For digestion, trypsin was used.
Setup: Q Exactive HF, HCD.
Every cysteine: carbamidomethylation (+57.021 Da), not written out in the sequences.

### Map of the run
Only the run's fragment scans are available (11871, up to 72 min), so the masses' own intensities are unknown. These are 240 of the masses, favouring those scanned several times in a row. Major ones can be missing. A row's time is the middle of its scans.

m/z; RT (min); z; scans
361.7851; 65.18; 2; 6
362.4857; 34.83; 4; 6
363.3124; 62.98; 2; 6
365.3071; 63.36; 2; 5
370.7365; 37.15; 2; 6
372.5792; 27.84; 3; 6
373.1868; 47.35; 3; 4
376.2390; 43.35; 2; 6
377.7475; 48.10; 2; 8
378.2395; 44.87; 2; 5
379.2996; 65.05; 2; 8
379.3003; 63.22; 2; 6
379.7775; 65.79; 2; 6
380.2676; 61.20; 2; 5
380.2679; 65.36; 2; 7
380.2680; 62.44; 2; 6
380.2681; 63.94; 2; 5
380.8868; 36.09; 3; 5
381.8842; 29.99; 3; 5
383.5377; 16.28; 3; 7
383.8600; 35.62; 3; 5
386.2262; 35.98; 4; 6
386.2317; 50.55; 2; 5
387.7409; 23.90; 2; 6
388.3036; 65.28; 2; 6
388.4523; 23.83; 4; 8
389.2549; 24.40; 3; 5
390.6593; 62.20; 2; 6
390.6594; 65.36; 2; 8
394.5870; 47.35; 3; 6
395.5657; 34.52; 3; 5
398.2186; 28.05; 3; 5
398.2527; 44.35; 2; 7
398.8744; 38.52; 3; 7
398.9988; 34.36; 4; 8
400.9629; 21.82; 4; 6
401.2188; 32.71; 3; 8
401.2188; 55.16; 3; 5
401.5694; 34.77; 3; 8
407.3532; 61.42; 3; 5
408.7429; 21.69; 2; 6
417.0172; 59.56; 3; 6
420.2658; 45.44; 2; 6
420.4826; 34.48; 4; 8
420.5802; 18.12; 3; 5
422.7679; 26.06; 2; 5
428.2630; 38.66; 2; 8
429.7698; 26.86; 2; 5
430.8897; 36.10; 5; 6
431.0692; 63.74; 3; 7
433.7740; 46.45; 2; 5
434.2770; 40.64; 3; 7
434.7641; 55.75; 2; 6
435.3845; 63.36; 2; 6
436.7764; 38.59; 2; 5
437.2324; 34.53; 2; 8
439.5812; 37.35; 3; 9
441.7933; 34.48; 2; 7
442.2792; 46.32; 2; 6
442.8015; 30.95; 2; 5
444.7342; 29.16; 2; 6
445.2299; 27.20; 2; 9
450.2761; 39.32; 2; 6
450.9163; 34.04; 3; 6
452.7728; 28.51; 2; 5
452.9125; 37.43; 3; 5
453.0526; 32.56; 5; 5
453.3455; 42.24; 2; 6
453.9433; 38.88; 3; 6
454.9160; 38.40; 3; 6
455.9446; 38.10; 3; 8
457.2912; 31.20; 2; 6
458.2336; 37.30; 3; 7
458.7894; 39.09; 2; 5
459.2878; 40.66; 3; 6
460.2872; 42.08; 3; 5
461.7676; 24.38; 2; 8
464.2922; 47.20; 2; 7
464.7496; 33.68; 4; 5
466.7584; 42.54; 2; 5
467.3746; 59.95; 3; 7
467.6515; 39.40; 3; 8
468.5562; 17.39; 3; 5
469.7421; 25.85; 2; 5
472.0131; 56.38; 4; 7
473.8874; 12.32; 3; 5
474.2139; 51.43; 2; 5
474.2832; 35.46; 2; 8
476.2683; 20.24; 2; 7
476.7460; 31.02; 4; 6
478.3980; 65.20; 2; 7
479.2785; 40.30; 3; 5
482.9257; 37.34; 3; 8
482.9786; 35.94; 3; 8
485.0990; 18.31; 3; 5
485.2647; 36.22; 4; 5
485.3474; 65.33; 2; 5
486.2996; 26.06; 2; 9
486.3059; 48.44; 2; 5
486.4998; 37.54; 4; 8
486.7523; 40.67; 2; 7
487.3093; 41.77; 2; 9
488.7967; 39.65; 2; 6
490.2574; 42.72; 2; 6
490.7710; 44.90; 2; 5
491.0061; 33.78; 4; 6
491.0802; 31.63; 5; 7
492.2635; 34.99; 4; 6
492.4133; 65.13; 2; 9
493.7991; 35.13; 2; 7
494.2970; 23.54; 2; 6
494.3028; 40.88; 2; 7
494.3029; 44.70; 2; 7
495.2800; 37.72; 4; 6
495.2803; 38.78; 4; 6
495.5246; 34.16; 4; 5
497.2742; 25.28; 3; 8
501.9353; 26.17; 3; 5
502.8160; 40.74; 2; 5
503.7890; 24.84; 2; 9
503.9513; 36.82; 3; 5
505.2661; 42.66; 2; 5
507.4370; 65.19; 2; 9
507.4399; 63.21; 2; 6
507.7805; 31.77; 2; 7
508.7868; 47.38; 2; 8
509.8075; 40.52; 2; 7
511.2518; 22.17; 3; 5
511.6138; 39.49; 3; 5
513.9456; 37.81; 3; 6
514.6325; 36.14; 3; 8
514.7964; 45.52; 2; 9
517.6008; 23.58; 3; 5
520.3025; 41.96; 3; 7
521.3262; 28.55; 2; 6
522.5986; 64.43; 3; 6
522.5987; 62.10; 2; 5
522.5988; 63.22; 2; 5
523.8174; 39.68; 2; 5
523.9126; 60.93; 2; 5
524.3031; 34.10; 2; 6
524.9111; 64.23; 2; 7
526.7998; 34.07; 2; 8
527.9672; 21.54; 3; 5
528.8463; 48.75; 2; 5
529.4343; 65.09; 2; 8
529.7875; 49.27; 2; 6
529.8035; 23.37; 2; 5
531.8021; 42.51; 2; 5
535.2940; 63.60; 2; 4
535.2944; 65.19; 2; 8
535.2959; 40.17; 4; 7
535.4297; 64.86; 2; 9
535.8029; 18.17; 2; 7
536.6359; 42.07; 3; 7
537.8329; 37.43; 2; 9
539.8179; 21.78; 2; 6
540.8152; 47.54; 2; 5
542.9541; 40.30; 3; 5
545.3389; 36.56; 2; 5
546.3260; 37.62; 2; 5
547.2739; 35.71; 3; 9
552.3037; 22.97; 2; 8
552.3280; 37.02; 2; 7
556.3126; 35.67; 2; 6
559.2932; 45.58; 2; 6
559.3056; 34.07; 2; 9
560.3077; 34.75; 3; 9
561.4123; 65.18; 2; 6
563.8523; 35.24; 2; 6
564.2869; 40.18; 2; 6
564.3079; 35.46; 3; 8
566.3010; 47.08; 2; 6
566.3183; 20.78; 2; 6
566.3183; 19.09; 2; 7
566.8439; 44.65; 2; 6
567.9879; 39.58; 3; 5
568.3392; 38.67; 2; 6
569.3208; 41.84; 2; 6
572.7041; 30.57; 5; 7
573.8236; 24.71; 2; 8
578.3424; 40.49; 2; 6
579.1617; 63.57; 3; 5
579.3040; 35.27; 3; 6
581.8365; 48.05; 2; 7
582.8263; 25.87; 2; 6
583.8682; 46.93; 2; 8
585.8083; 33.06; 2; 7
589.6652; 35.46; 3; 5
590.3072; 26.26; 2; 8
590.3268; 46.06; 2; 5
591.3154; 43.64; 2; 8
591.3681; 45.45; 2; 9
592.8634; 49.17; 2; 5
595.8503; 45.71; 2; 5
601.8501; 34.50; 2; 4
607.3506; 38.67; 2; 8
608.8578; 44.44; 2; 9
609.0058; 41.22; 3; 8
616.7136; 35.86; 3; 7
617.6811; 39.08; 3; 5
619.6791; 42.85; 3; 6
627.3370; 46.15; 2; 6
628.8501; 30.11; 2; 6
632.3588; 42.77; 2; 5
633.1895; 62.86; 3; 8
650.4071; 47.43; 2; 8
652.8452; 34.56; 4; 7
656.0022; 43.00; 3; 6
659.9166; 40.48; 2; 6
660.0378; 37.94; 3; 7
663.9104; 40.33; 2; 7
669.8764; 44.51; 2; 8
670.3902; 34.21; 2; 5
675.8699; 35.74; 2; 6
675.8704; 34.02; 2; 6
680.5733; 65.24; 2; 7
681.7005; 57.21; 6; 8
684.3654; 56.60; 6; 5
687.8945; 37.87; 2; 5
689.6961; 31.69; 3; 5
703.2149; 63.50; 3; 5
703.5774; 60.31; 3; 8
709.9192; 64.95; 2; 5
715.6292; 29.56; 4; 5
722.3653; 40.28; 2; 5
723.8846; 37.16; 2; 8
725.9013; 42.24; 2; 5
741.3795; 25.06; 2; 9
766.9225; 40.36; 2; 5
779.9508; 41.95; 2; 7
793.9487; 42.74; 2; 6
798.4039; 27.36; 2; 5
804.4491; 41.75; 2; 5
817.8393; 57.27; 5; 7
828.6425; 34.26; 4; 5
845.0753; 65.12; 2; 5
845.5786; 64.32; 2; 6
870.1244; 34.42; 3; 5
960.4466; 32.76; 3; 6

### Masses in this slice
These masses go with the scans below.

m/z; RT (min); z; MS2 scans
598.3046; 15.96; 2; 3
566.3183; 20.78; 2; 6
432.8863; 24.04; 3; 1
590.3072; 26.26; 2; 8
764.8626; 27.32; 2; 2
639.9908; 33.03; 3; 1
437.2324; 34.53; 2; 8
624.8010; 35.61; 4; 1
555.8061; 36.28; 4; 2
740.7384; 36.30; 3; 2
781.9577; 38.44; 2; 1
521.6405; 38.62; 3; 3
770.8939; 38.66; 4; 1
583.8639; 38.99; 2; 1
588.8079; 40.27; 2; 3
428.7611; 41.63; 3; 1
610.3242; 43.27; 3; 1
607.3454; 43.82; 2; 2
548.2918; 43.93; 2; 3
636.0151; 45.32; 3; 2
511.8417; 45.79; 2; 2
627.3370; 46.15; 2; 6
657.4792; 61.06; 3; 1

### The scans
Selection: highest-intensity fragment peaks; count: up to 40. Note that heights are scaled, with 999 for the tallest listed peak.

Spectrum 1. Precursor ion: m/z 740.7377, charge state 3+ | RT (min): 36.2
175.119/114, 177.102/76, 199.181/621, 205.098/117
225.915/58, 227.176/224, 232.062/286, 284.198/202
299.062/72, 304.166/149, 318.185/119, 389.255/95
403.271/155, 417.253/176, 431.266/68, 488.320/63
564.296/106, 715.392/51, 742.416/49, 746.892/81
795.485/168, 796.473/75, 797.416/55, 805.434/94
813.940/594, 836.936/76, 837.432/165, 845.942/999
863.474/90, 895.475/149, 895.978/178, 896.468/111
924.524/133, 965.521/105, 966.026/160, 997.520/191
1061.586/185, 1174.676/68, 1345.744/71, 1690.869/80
Annotated peaks:
175.119,y1 +R
488.320,y4 +TLV
795.485,y7 +GHL
924.524,y8 +E
1061.586,y9 +H
1174.676,y10 +L
1345.744,y12 +GN
746.892,y13^2 +M[+15.9949]
797.416,y14^2 +T
1690.869,y15 +P
845.942,y15^2
895.475,y16^2 +V
997.520,y18^2 +GF
227.176,b2 +II
284.198,b3 +G
431.266,b4 +F
813.940,y15-CH4SO^2
836.936,y15-H2O^2
837.432,y15-NH3^2
863.474,y16-CH4SO^2
965.521,y18-CH4SO^2
199.181,a2
403.271,a4
177.102,int(GF-CO)
205.098,int(GF)
304.166,int(GFV)
318.185,int(IGF)
417.253,int(IGFV)
895.978,y16^2+i
966.026,y18-CH4SO^2+i
Call: IIGFVPTM[+15.9949]GNLHEGHLTLVR
Certainty: 0.99
Other possibilities: none

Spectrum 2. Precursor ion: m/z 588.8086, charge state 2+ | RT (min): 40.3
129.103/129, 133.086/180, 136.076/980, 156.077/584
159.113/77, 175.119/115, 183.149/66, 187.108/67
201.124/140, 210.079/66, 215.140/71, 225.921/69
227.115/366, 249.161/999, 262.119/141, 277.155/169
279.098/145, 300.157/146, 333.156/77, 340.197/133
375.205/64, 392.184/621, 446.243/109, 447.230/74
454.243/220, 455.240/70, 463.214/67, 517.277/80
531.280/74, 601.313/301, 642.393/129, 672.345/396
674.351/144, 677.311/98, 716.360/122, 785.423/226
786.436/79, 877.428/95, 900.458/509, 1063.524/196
Annotated peaks:
156.077,y1 +H
227.115,y2 +A
340.197,y3 +L
454.243,y4 +N
601.313,y5 +F
672.345,y6 +A
785.423,y7 +L
900.458,y8 +D
1063.524,y9 +Y
277.155,b2 +IY
392.184,b3 +D
249.161,a2
262.119,int(FN)
279.098,int(YD)
300.157,int(DLA)
333.156,int(AFN)
375.205,int(FNL)
446.243,int(LAFN)
136.076,immonium Y
Call: IYDLAFNLAH
Certainty: 0.99
Other possibilities: none

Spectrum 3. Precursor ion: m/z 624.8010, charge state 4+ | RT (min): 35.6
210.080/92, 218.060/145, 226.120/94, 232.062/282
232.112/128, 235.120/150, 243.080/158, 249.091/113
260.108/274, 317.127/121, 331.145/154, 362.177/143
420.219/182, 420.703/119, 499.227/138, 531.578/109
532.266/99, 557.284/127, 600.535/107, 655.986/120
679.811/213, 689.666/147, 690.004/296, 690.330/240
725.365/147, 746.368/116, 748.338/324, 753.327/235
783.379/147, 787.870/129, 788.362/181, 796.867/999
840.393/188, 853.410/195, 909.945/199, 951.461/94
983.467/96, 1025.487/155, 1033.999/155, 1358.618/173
Annotated peaks:
420.219,y4
557.284,y5 +H
783.379,y7 +PE
840.393,y8 +G
420.703,y8^2
1025.487,y10 +GQ
1358.618,y13 +GFE
679.811,y13^2
748.338,y14^2 +H
499.227,y14^3
796.867,y15^2 +P
531.578,y15^3
853.410,y16^2 +L
909.945,y17^2 +L
983.467,y18^2 +M[+15.9949]
655.986,y18^3
1033.999,y19^2 +T
689.666,y19^3
746.368,y21^3 +GL
260.108,b2 +VC
317.127,b3 +G
787.870,y15-H2O^2
788.362,y15-NH3^2
232.112,a2
218.060,int(CG)
235.120,int(PH)
249.091,int(TM[+15.9949])
331.145,int(CGL)
362.177,int(LTM[+15.9949])
690.004,y19^3+i
Call: VCGLTM[+15.9949]LLPHGFEGQGPEHSSAR
Certainty: 0.99
Other possibilities: none

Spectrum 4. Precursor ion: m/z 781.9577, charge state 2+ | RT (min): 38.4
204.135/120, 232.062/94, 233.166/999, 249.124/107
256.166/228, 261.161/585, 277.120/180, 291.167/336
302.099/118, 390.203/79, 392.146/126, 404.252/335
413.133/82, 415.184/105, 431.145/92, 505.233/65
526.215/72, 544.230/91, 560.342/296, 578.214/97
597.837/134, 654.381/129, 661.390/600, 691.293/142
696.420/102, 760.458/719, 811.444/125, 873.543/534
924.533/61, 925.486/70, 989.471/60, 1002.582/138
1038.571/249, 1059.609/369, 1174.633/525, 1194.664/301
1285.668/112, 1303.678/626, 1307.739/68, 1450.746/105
Annotated peaks:
696.420,y6
811.444,y7 +D
924.533,y8 +I
1038.571,y9 +N
1194.664,y11 +GV
597.837,y11^2
1307.739,y12 +L
654.381,y12^2
256.166,b3 +AAL
Call: AALLGVNIDHVATLR
Certainty: 0.90
Other possibilities: none
Probably co-isolated: IFEDGEIVTGVISGK, 2+, precursor 782.42. Ions: y2 204.135, b2 261.161, y3 291.167, b3 390.203, y4 404.252, b4 505.233, y6 560.342, y7 661.390, b6 691.293, y8 760.458, y9 873.543, y10 1002.582, y11 1059.609, y12 1174.633, y13 1303.678, y14 1450.746

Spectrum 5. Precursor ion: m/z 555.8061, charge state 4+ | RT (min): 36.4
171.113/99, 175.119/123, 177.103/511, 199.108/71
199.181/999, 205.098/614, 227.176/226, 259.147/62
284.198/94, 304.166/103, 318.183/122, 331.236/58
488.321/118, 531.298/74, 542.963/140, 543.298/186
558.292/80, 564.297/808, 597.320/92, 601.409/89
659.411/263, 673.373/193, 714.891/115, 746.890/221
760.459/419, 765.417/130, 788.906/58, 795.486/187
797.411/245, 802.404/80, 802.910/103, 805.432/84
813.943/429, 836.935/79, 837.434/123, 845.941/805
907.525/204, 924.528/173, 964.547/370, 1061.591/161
The same neutral mass as scan 1, in a different charge state and at about the same time. Shared peaks include scan 1's y1, y4, y7, y8, y9, y13^2, y14^2 and y15^2.
Annotated peaks:
175.119,y1 +R
488.321,y4 +TLV
601.409,y5 +L
795.486,y7 +GH
924.528,y8 +E
1061.591,y9 +H
531.298,y9^2
673.373,y12^2 +GNL
746.890,y13^2 +M[+15.9949]
797.411,y14^2 +T
845.941,y15^2 +P
564.297,y15^3
597.320,y16^3 +V
227.176,b2 +II
284.198,b3 +G
714.891,y13-CH4SO^2
765.417,y14-CH4SO^2
788.906,y14-NH3^2
813.943,y15-CH4SO^2
836.935,y15-H2O^2
837.434,y15-NH3^2
199.181,a2
171.113,int(IG)
199.108,int(PT)
304.166,int(GFV)
318.183,int(IGF)
Call: IIGFVPTM[+15.9949]GNLHEGHLTLVR
Certainty: 0.99
Other possibilities: none
Probably co-isolated: FGFTSQIALK, 2+, precursor 556.31. Ions: b2 205.098, y3 331.236, y6 659.411, y7 760.459, y8 907.525, y9 964.547

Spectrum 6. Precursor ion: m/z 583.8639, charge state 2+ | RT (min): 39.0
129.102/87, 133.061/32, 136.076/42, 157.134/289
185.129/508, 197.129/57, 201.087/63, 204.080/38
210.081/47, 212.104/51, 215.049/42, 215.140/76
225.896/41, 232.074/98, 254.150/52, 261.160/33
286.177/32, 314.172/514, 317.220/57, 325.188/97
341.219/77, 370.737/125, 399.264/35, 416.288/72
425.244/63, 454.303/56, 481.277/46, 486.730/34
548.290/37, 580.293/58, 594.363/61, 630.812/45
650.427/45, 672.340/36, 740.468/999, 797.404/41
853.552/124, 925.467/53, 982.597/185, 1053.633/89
Annotated peaks:
317.220,y3 +GIK
416.288,y4 +V
740.468,y7 +PNI
370.737,y7^2
853.552,y8 +I
982.597,y9 +E
1053.633,y10 +A
185.129,b2 +LA
314.172,b3 +E
129.102,y1-H2O
399.264,y4-NH3
157.134,a2
286.177,a3
201.087,int(AE)
212.104,int(PN)
325.188,int(IPN)
481.277,int(PNIVG)
594.363,int(PNIVGI)
Call: LAEIPNIVGIK
Certainty: 0.99
Other possibilities: none

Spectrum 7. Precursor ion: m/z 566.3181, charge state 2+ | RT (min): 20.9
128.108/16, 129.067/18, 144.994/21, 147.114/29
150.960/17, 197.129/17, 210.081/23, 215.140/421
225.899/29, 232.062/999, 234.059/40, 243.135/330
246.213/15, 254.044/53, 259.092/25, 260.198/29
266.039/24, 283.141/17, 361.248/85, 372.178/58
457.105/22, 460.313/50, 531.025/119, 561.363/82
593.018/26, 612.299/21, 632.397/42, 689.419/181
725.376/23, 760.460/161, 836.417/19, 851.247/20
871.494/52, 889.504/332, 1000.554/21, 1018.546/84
Annotated peaks:
147.114,y1 +K
260.198,y2 +L
361.248,y3 +T
460.313,y4 +V
561.363,y5 +T
632.397,y6 +A
689.419,y7 +G
760.460,y8 +A
889.504,y9 +E
1018.546,y10 +E
243.135,b2 +LE
372.178,b3 +E
871.494,y9-H2O
215.140,a2
129.067,int(AG)
259.092,int(EE)
Call: LEEAGATVTLK
Certainty: 0.99
Other possibilities: none

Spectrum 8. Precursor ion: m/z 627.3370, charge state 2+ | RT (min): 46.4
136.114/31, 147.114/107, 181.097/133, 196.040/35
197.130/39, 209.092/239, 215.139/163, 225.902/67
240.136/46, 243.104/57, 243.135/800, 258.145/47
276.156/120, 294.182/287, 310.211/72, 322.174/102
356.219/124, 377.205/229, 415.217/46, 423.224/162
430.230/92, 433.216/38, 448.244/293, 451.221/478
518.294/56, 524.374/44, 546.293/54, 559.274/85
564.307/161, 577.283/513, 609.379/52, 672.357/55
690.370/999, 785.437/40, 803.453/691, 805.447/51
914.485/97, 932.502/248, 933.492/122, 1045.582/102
Annotated peaks:
147.114,y1 +K
276.156,y2 +E
377.205,y3 +T
448.244,y4 +A
577.283,y5 +E
690.370,y6 +L
803.453,y7 +L
932.502,y8 +E
1045.582,y9 +L
209.092,b2 +[-17.0265]-QP
322.174,b3 +L
451.221,b4 +E
564.307,b5 +L
258.145,y2-H2O
430.230,y4-H2O
559.274,y5-H2O
672.357,y6-H2O
785.437,y7-H2O
914.485,y8-H2O
546.293,b5-H2O
181.097,a2
294.182,a3
423.224,a4
215.139,int(LE-CO)
243.135,int(LE)
356.219,int(LEL)
415.217,int(LEAT)
Call: [-17.0265]-QPLELLEATEK
Certainty: 0.99
Other possibilities: none

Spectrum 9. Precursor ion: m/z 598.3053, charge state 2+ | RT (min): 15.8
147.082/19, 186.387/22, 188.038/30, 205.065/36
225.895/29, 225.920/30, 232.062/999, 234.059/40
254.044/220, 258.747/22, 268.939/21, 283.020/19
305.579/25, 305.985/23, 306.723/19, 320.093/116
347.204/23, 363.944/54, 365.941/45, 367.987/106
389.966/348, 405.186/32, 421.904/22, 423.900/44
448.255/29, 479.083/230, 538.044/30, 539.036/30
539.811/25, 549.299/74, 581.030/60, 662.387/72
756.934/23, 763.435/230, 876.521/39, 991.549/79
Annotated peaks:
347.204,y3 +TAR
448.255,y4 +T
549.299,y5 +T
662.387,y6 +I
763.435,y7 +T
876.521,y8 +I
991.549,y9 +D
205.065,b2 +GM[+15.9949]
320.093,b3 +D
Call: GM[+15.9949]DITITTTAR
Certainty: 0.99
Other possibilities: none

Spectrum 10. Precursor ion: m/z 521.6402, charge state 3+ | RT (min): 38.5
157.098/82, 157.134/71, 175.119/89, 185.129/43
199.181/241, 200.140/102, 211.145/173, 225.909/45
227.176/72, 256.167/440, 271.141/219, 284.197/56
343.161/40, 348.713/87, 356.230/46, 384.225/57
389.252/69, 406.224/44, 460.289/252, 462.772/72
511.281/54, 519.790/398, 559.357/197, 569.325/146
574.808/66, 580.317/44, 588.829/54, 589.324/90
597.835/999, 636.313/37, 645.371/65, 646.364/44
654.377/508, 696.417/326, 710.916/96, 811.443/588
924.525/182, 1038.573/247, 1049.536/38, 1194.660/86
The same neutral mass as scan 4, in a different charge state and at about the same time. Shared peaks include that scan's b3, y6, y7, y8, y9, y11, y11^2 and y12^2.
Annotated peaks:
175.119,y1 +R
389.252,y3 +TL
460.289,y4 +A
559.357,y5 +V
696.417,y6 +H
348.713,y6^2
811.443,y7 +D
406.224,y7^2
924.525,y8 +I
462.772,y8^2
1038.573,y9 +N
519.790,y9^2
569.325,y10^2 +V
1194.660,y11 +G
597.835,y11^2
654.377,y12^2 +L
710.916,y13^2 +L
256.167,b3 +AAL
511.281,y9-NH3^2
588.829,y11-H2O^2
589.324,y11-NH3^2
645.371,y12-H2O^2
157.098,int(GV)
157.134,int(AL-CO)
185.129,int(AL)
199.181,int(LL-CO)
227.176,int(LL)
271.141,int(GVN)
284.197,int(LLG)
343.161,int(NID)
384.225,int(LGVN)
Call: AALLGVNIDHVATLR
Certainty: 0.99
Other possibilities: none

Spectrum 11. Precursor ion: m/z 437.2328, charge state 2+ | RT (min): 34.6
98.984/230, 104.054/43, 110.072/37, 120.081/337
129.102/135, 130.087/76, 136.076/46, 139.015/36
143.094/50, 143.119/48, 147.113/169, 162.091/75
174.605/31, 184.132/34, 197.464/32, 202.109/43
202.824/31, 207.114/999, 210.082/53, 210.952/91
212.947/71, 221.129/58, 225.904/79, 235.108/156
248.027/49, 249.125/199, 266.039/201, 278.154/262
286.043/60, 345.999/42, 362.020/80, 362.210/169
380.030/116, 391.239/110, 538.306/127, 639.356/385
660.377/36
Annotated peaks:
147.113,y1 +K
278.154,y2 +M
391.239,y3 +I
538.306,y4 +F
639.356,y5 +T
235.108,b2 +SF
129.102,y1-H2O
130.087,y1-NH3
207.114,a2
221.129,int(FT-CO)
249.125,int(FT)
362.210,int(TFI)
104.054,immonium M
120.081,immonium F
Call: SFTFIMK
Certainty: 0.99
Other possibilities: none

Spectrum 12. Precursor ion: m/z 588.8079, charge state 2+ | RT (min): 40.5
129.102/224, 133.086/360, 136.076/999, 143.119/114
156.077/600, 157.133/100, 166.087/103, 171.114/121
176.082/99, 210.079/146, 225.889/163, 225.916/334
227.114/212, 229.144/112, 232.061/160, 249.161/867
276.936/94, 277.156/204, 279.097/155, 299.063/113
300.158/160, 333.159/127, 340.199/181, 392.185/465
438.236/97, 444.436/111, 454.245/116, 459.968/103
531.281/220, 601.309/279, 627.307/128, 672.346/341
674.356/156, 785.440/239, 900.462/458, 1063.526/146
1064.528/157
The same precursor as scan 2 and at about the same time. Recurring here: scan 2's y2, y3, y4, y5, y6, y7, y8 and y9.
Annotated peaks:
156.077,y1 +H
227.114,y2 +A
340.199,y3 +L
454.245,y4 +N
601.309,y5 +F
672.346,y6 +A
785.440,y7 +L
900.462,y8 +D
1063.526,y9 +Y
277.156,b2 +IY
392.185,b3 +D
249.161,a2
279.097,int(YD)
300.158,int(DLA)
333.159,int(AFN)
136.076,immonium Y
1064.528,y9+i
Call: IYDLAFNLAH
Certainty: 0.99
Other possibilities: none

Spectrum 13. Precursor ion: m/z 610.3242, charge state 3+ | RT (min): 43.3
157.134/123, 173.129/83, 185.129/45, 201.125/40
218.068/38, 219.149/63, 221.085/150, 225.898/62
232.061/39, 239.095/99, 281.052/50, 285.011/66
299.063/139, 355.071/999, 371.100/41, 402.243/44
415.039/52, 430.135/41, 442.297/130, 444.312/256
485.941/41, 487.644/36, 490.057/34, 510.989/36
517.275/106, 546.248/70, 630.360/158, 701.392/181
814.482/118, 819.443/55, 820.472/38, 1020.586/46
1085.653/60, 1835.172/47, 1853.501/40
Annotated peaks:
402.243,y3 +NLR
517.275,y4 +D
630.360,y5 +I
701.392,y6 +A
814.482,y7 +L
185.129,b2 +AL
157.134,a2
Call: ALTEANGDIELAIDNLR selected as M+1
Certainty: 0.90
Other possibilities: none

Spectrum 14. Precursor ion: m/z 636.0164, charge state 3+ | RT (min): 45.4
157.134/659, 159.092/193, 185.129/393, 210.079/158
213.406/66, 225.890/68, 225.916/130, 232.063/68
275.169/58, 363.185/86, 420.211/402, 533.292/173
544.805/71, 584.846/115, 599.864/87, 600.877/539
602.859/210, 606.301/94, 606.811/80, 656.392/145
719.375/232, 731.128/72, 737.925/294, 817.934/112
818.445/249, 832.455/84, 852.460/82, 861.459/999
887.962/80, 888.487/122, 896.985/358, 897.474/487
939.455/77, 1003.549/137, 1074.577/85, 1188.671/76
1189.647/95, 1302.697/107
Annotated peaks:
363.185,y3 +SEK
420.211,y4 +G
533.292,y5 +I
719.375,y6 +W
832.455,y7 +I
656.392,y11^2
737.925,y12^2 +Y
817.934,y13^2 +C
861.459,y14^2 +S
896.985,y15^2 +A
185.129,b2 +LA
1074.577,b9
852.460,y14-H2O^2
887.962,y15-H2O^2
157.134,a2
159.092,immonium W
Call: LASCYLRPLIWIGSEK
Certainty: 0.99
Other possibilities: none

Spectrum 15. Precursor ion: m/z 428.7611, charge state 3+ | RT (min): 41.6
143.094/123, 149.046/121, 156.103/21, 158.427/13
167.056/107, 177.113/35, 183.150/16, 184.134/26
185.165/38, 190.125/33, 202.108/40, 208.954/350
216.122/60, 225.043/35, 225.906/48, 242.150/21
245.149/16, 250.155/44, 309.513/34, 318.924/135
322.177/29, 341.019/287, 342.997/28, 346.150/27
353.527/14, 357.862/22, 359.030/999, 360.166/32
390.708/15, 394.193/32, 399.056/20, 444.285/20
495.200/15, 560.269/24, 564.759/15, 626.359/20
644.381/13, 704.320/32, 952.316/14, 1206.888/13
Annotated peaks: no ion series assigned
Call: unidentified

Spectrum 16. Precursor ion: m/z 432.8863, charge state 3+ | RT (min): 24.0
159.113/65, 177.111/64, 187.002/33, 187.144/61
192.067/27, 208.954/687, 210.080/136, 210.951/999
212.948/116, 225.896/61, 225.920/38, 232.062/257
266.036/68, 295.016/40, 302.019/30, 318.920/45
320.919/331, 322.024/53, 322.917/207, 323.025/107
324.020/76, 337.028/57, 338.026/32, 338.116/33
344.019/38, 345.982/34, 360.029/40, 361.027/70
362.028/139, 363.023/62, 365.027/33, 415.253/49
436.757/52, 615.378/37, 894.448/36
Annotated peaks: no ion series assigned
Call: no reliable match

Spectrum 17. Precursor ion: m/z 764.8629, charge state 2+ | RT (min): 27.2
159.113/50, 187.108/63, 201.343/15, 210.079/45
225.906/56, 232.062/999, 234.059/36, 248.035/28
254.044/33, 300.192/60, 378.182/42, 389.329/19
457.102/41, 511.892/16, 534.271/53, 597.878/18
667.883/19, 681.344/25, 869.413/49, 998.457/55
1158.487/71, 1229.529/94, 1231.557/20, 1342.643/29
Annotated peaks:
378.182,y3 +CAK
534.271,y5 +GV
681.344,y6 +F
869.413,y8 +ST
998.457,y9 +E
1158.487,y10 +C
1229.529,y11 +A
187.108,b2 +SV
300.192,b3 +I
159.113,a2
Call: SVIACESTFGVCAK
Certainty: 0.99
Other possibilities: none

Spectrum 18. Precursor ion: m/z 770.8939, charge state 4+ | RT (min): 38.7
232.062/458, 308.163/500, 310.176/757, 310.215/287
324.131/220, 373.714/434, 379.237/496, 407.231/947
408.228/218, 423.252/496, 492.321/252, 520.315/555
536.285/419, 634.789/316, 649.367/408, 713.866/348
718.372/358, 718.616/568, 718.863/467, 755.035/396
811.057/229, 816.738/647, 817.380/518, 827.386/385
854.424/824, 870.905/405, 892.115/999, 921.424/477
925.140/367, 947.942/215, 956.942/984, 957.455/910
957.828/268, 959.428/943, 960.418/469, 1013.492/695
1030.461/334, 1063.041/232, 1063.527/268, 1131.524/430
Annotated peaks:
310.176,y2 +YK
959.428,y9
1030.461,y10 +A
1131.524,y11 +T
634.789,y12^2 +H
827.386,y17^2
870.905,y18^2 +S
921.424,y19^2 +T
956.942,y20^2 +A
1013.492,y21^2 +I
816.738,y25^3
854.424,y26^3 +L
892.115,y27^3 +I
925.140,y28^3 +V
718.372,y29^4 +P
308.163,b3 +[-17.0265]-QVP
407.231,b4 +V
520.315,b5 +I
947.942,y20-H2O^2
379.237,a4
492.321,a5
310.215,int(PVI)
324.131,int(GEH)
Call: [-17.0265]-QVPVILGEHVIATSGTGAVHTAPGHGADDYK
Certainty: 0.90
Other possibilities: none

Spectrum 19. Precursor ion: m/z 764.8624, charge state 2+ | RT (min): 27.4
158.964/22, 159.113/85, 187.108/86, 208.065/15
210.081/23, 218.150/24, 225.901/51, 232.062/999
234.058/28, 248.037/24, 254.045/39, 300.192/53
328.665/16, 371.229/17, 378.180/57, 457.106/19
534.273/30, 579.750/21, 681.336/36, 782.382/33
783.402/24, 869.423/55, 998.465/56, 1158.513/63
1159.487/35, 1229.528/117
The same precursor as scan 17 and at about the same time. Recurring here: scan 17's b2, b3, y3, y5, y6, y8, y9 and y11.
Annotated peaks:
218.150,y2 +AK
378.180,y3 +C
534.273,y5 +GV
681.336,y6 +F
782.382,y7 +T
869.423,y8 +S
998.465,y9 +E
579.750,y10^2 +C
1229.528,y11 +A
187.108,b2 +SV
300.192,b3 +I
371.229,b4 +A
159.113,a2
Call: SVIACESTFGVCAK
Certainty: 0.99
Other possibilities: none

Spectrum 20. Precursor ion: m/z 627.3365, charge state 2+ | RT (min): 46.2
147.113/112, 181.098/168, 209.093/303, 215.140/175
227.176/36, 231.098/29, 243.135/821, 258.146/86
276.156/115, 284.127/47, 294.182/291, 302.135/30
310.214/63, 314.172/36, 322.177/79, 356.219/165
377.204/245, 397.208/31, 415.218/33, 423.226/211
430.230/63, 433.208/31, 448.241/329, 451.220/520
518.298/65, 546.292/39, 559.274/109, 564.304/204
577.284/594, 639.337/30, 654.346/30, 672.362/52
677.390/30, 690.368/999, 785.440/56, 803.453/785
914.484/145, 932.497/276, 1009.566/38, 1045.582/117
Same precursor as scan 8 and at about the same time. Shared peaks include scan 8's y2, y3, y4, y5, y6, y7, y8 and y9.
Annotated peaks:
147.113,y1 +K
276.156,y2 +E
377.204,y3 +T
448.241,y4 +A
577.284,y5 +E
690.368,y6 +L
803.453,y7 +L
932.497,y8 +E
1045.582,y9 +L
209.093,b2 +[-17.0265]-QP
322.177,b3 +L
451.220,b4 +E
564.304,b5 +L
677.390,b6 +L
258.146,y2-H2O
430.230,y4-H2O
559.274,y5-H2O
672.362,y6-H2O
785.440,y7-H2O
914.484,y8-H2O
433.208,b4-H2O
546.292,b5-H2O
181.098,a2
294.182,a3
423.226,a4
215.140,int(LE-CO)
227.176,int(LL)
231.098,int(TE)
243.135,int(LE)
284.127,int(EAT-H2O)
302.135,int(EAT)
314.172,int(LEA)
356.219,int(LEL)
415.218,int(LEAT)
Call: [-17.0265]-QPLELLEATEK
Certainty: 0.99
Other possibilities: none

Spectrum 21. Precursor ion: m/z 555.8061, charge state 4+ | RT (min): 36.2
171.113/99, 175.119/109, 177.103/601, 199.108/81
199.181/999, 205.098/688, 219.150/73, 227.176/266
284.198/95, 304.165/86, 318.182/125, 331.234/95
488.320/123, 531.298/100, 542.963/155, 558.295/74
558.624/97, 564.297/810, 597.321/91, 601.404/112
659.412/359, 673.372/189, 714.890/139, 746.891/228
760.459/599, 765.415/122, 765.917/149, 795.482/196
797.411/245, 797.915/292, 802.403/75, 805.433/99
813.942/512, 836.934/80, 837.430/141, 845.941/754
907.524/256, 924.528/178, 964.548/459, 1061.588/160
The same precursor as scan 5 and at about the same time. Shared peaks include that scan's y9, y9^2, y12^2, y13^2, y14^2, y15^2, y15^3 and y16^3.
Annotated peaks:
175.119,y1 +R
488.320,y4 +TLV
601.404,y5 +L
795.482,y7 +GH
924.528,y8 +E
1061.588,y9 +H
531.298,y9^2
673.372,y12^2 +GNL
746.891,y13^2 +M[+15.9949]
797.411,y14^2 +T
845.941,y15^2 +P
564.297,y15^3
597.321,y16^3 +V
227.176,b2 +II
284.198,b3 +G
714.890,y13-CH4SO^2
765.415,y14-CH4SO^2
813.942,y15-CH4SO^2
836.934,y15-H2O^2
837.430,y15-NH3^2
199.181,a2
171.113,int(IG)
199.108,int(PT)
304.165,int(GFV)
318.182,int(IGF)
765.917,y14-CH4SO^2+i
797.915,y14^2+i
Call: IIGFVPTM[+15.9949]GNLHEGHLTLVR
Certainty: 0.99
Other possibilities: none
Probably co-isolated: FGFTSQIALK, 2+, precursor 556.31. Ions: b2 205.098, y3 331.234, y6 659.412, y7 760.459, y8 907.524, y9 964.548

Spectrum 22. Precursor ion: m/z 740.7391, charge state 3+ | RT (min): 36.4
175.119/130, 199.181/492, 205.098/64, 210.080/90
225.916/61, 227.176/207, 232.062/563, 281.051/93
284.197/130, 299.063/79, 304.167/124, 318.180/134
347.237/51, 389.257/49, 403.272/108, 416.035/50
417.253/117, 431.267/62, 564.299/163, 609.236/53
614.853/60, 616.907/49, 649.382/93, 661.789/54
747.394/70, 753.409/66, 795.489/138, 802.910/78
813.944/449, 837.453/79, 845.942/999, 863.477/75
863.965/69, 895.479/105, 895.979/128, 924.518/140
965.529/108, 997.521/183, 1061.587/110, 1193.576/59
Same neutral mass as scan 5, at another charge and at about the same time. The peaks in common include scan 5's b2, b3, y1, y7, y8, y9 and y15^2.
Annotated peaks:
175.119,y1 +R
795.489,y7
924.518,y8 +E
1061.587,y9 +H
845.942,y15^2
895.479,y16^2 +V
997.521,y18^2 +GF
227.176,b2 +II
284.197,b3 +G
431.267,b4 +F
813.944,y15-CH4SO^2
863.477,y16-CH4SO^2
965.529,y18-CH4SO^2
199.181,a2
403.272,a4
205.098,int(GF)
304.167,int(GFV)
318.180,int(IGF)
417.253,int(IGFV)
895.979,y16^2+i
Call: IIGFVPTM[+15.9949]GNLHEGHLTLVR
Certainty: 0.90
Other possibilities: none

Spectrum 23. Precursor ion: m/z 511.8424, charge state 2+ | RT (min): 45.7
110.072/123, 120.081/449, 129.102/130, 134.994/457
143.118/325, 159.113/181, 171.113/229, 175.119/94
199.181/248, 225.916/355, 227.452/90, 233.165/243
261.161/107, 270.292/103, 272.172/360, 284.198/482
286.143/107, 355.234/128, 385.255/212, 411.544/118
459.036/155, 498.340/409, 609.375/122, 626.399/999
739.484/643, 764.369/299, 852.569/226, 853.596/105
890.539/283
Annotated peaks:
175.119,y1 +R
272.172,y2 +P
385.255,y3 +L
498.340,y4 +L
626.399,y5 +Q
739.484,y6 +I
852.569,y7 +L
171.113,b2 +GL
284.198,b3 +L
609.375,y5-NH3
143.118,a2
355.234,int(LIQ)
Call: GLLIQLLPR
Certainty: 0.99
Other possibilities: none

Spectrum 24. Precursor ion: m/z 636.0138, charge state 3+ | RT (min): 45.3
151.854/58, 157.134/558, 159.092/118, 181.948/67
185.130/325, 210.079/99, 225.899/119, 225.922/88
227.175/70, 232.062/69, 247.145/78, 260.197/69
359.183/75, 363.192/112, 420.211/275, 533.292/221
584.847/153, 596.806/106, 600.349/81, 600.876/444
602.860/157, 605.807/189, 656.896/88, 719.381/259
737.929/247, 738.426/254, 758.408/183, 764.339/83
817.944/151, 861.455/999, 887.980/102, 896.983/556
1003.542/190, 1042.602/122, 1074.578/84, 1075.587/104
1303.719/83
Same precursor as scan 14 and at about the same time. Recurring here: scan 14's y3, y4, y5, y6, y12^2, y13^2, y14^2 and y15^2.
Annotated peaks:
363.192,y3 +SEK
420.211,y4 +G
533.292,y5 +I
719.381,y6 +W
1042.602,y9 +PLI
737.929,y12^2 +YLR
817.944,y13^2 +C
861.455,y14^2 +S
896.983,y15^2 +A
185.130,b2 +LA
1074.578,b9
887.980,y15-H2O^2
157.134,a2
227.175,int(LI)
159.092,immonium W
738.426,y12^2+i
1075.587,b9+i
Call: LASCYLRPLIWIGSEK
Certainty: 0.99
Other possibilities: none

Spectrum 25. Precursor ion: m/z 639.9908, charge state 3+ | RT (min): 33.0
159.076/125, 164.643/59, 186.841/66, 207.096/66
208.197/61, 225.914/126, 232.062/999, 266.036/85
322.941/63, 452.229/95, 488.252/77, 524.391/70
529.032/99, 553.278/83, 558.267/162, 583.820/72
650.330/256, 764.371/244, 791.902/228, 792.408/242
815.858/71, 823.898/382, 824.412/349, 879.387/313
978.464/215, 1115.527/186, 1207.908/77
Annotated peaks:
452.229,y4
553.278,y5 +T
650.330,y6 +P
764.371,y7 +N
879.387,y8 +D
978.464,y9 +V
1115.527,y10 +H
558.267,y10^2
823.898,y15^2
159.076,b2 +TG
791.902,y15-CH4SO^2
792.408,y15-CH4SO^2+i
Call: TGIGM[+15.9949]ITLHVDNPTGYGR
Certainty: 0.99
Other possibilities: none

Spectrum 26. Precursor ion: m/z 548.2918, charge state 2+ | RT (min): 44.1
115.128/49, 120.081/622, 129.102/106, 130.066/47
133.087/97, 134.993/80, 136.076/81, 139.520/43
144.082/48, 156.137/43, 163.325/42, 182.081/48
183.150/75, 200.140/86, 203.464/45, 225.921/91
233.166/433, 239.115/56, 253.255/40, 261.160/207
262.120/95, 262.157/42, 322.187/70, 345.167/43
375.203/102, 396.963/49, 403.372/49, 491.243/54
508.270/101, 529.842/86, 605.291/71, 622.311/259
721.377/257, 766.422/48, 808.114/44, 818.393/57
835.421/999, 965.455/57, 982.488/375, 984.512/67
Annotated peaks:
322.187,y2 +FR
508.270,y3 +W
622.311,y4 +N
721.377,y5 +V
835.421,y6 +N
982.488,y7 +F
261.160,b2 +IF
375.203,b3 +N
491.243,y3-NH3
818.393,y6-NH3
965.455,y7-NH3
233.166,a2
262.120,int(FN)
120.081,immonium F
Call: IFNVNWFR
Certainty: 0.99
Other possibilities: none

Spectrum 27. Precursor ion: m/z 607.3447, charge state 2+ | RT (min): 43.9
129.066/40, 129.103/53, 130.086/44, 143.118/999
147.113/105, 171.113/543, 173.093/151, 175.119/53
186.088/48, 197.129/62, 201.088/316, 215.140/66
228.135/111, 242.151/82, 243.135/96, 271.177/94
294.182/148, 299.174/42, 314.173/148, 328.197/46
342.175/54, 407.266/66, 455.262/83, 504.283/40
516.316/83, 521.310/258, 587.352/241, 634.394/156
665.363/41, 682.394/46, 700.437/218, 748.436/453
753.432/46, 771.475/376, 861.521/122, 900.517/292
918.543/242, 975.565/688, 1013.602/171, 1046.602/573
Annotated peaks:
175.119,y1 +R
516.316,y4 +EVL
587.352,y5 +A
294.182,y5^2
700.437,y6 +L
771.475,y7 +A
900.517,y8 +E
1013.602,y9 +L
201.088,b2 +AE
314.173,b3 +L
271.177,y2-NH3
173.093,a2
Call: AELEALAEVLR
Certainty: 0.99
Other possibilities: none

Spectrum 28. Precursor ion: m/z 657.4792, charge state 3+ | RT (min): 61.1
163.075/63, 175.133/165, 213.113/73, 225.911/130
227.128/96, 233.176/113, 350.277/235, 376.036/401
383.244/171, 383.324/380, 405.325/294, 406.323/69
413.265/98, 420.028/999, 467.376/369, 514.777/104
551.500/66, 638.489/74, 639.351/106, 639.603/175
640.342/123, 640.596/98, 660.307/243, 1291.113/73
Annotated peaks: no ion series assigned
Call: no reliable match

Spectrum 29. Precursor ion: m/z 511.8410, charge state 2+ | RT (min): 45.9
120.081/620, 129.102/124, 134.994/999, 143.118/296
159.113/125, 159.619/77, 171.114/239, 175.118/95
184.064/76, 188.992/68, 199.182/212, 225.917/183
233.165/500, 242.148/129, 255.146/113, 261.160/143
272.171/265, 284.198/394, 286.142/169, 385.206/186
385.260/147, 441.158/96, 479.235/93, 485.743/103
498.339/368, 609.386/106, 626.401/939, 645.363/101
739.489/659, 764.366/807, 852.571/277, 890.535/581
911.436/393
Same precursor as scan 23 and at about the same time. The peaks in common include that scan's b3, y1, y2, y3, y4, y5, y6 and y7.
Annotated peaks:
175.118,y1 +R
272.171,y2 +P
385.260,y3 +L
498.339,y4 +L
626.401,y5 +Q
739.489,y6 +I
852.571,y7 +L
171.114,b2 +GL
284.198,b3 +L
255.146,y2-NH3
143.118,a2
Call: GLLIQLLPR
Certainty: 0.99
Other possibilities: none

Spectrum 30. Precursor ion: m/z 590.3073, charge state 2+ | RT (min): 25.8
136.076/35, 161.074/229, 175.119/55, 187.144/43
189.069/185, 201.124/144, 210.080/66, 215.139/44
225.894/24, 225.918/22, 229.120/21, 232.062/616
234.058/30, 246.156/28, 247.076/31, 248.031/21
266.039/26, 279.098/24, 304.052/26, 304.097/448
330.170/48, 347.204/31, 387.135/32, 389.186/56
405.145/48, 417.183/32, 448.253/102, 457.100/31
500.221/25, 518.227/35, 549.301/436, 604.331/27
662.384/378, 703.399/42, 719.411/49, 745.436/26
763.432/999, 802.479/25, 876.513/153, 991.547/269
Compared with scan 9, the neutral mass is about 16.00 Da lighter. The peaks in common include scan 9's y3, y4, y5, y6, y7, y8 and y9. Shifted by that mass: that scan's b2 to 189.069, b3 to 304.097.
Annotated peaks:
175.119,y1 +R
246.156,y2 +A
347.204,y3 +T
448.253,y4 +T
549.301,y5 +T
662.384,y6 +I
763.432,y7 +T
876.513,y8 +I
991.547,y9 +D
189.069,b2 +GM
304.097,b3 +D
417.183,b4 +I
518.227,b5 +T
500.221,b5-H2O
161.074,a2
389.186,a4
187.144,int(IT-CO)
201.124,int(DI-CO)
215.139,int(IT)
229.120,int(DI)
247.076,int(MD)
330.170,int(DIT)
Call: GMDITITTTAR
Certainty: 0.99
Other possibilities: none

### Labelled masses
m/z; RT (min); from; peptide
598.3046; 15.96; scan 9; GM[+15.9949]DITITTTAR
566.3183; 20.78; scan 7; LEEAGATVTLK
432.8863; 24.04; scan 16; not assigned
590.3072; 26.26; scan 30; GMDITITTTAR
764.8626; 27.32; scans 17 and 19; SVIACESTFGVCAK
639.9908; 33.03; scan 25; TGIGM[+15.9949]ITLHVDNPTGYGR
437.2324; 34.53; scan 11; SFTFIMK
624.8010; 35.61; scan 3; VCGLTM[+15.9949]LLPHGFEGQGPEHSSAR
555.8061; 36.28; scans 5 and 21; IIGFVPTM[+15.9949]GNLHEGHLTLVR
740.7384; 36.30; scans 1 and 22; IIGFVPTM[+15.9949]GNLHEGHLTLVR
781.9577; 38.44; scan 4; AALLGVNIDHVATLR
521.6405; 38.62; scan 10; AALLGVNIDHVATLR
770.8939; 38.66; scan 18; [-17.0265]-QVPVILGEHVIATSGTGAVHTAPGHGADDYK
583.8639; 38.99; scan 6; LAEIPNIVGIK
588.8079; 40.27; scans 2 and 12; IYDLAFNLAH
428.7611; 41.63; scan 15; not assigned
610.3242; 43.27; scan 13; ALTEANGDIELAIDNLR selected as M+1
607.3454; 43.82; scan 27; AELEALAEVLR
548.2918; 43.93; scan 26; IFNVNWFR
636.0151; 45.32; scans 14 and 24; LASCYLRPLIWIGSEK
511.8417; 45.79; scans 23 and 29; GLLIQLLPR
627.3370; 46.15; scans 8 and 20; [-17.0265]-QPLELLEATEK
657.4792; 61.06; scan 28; not assigned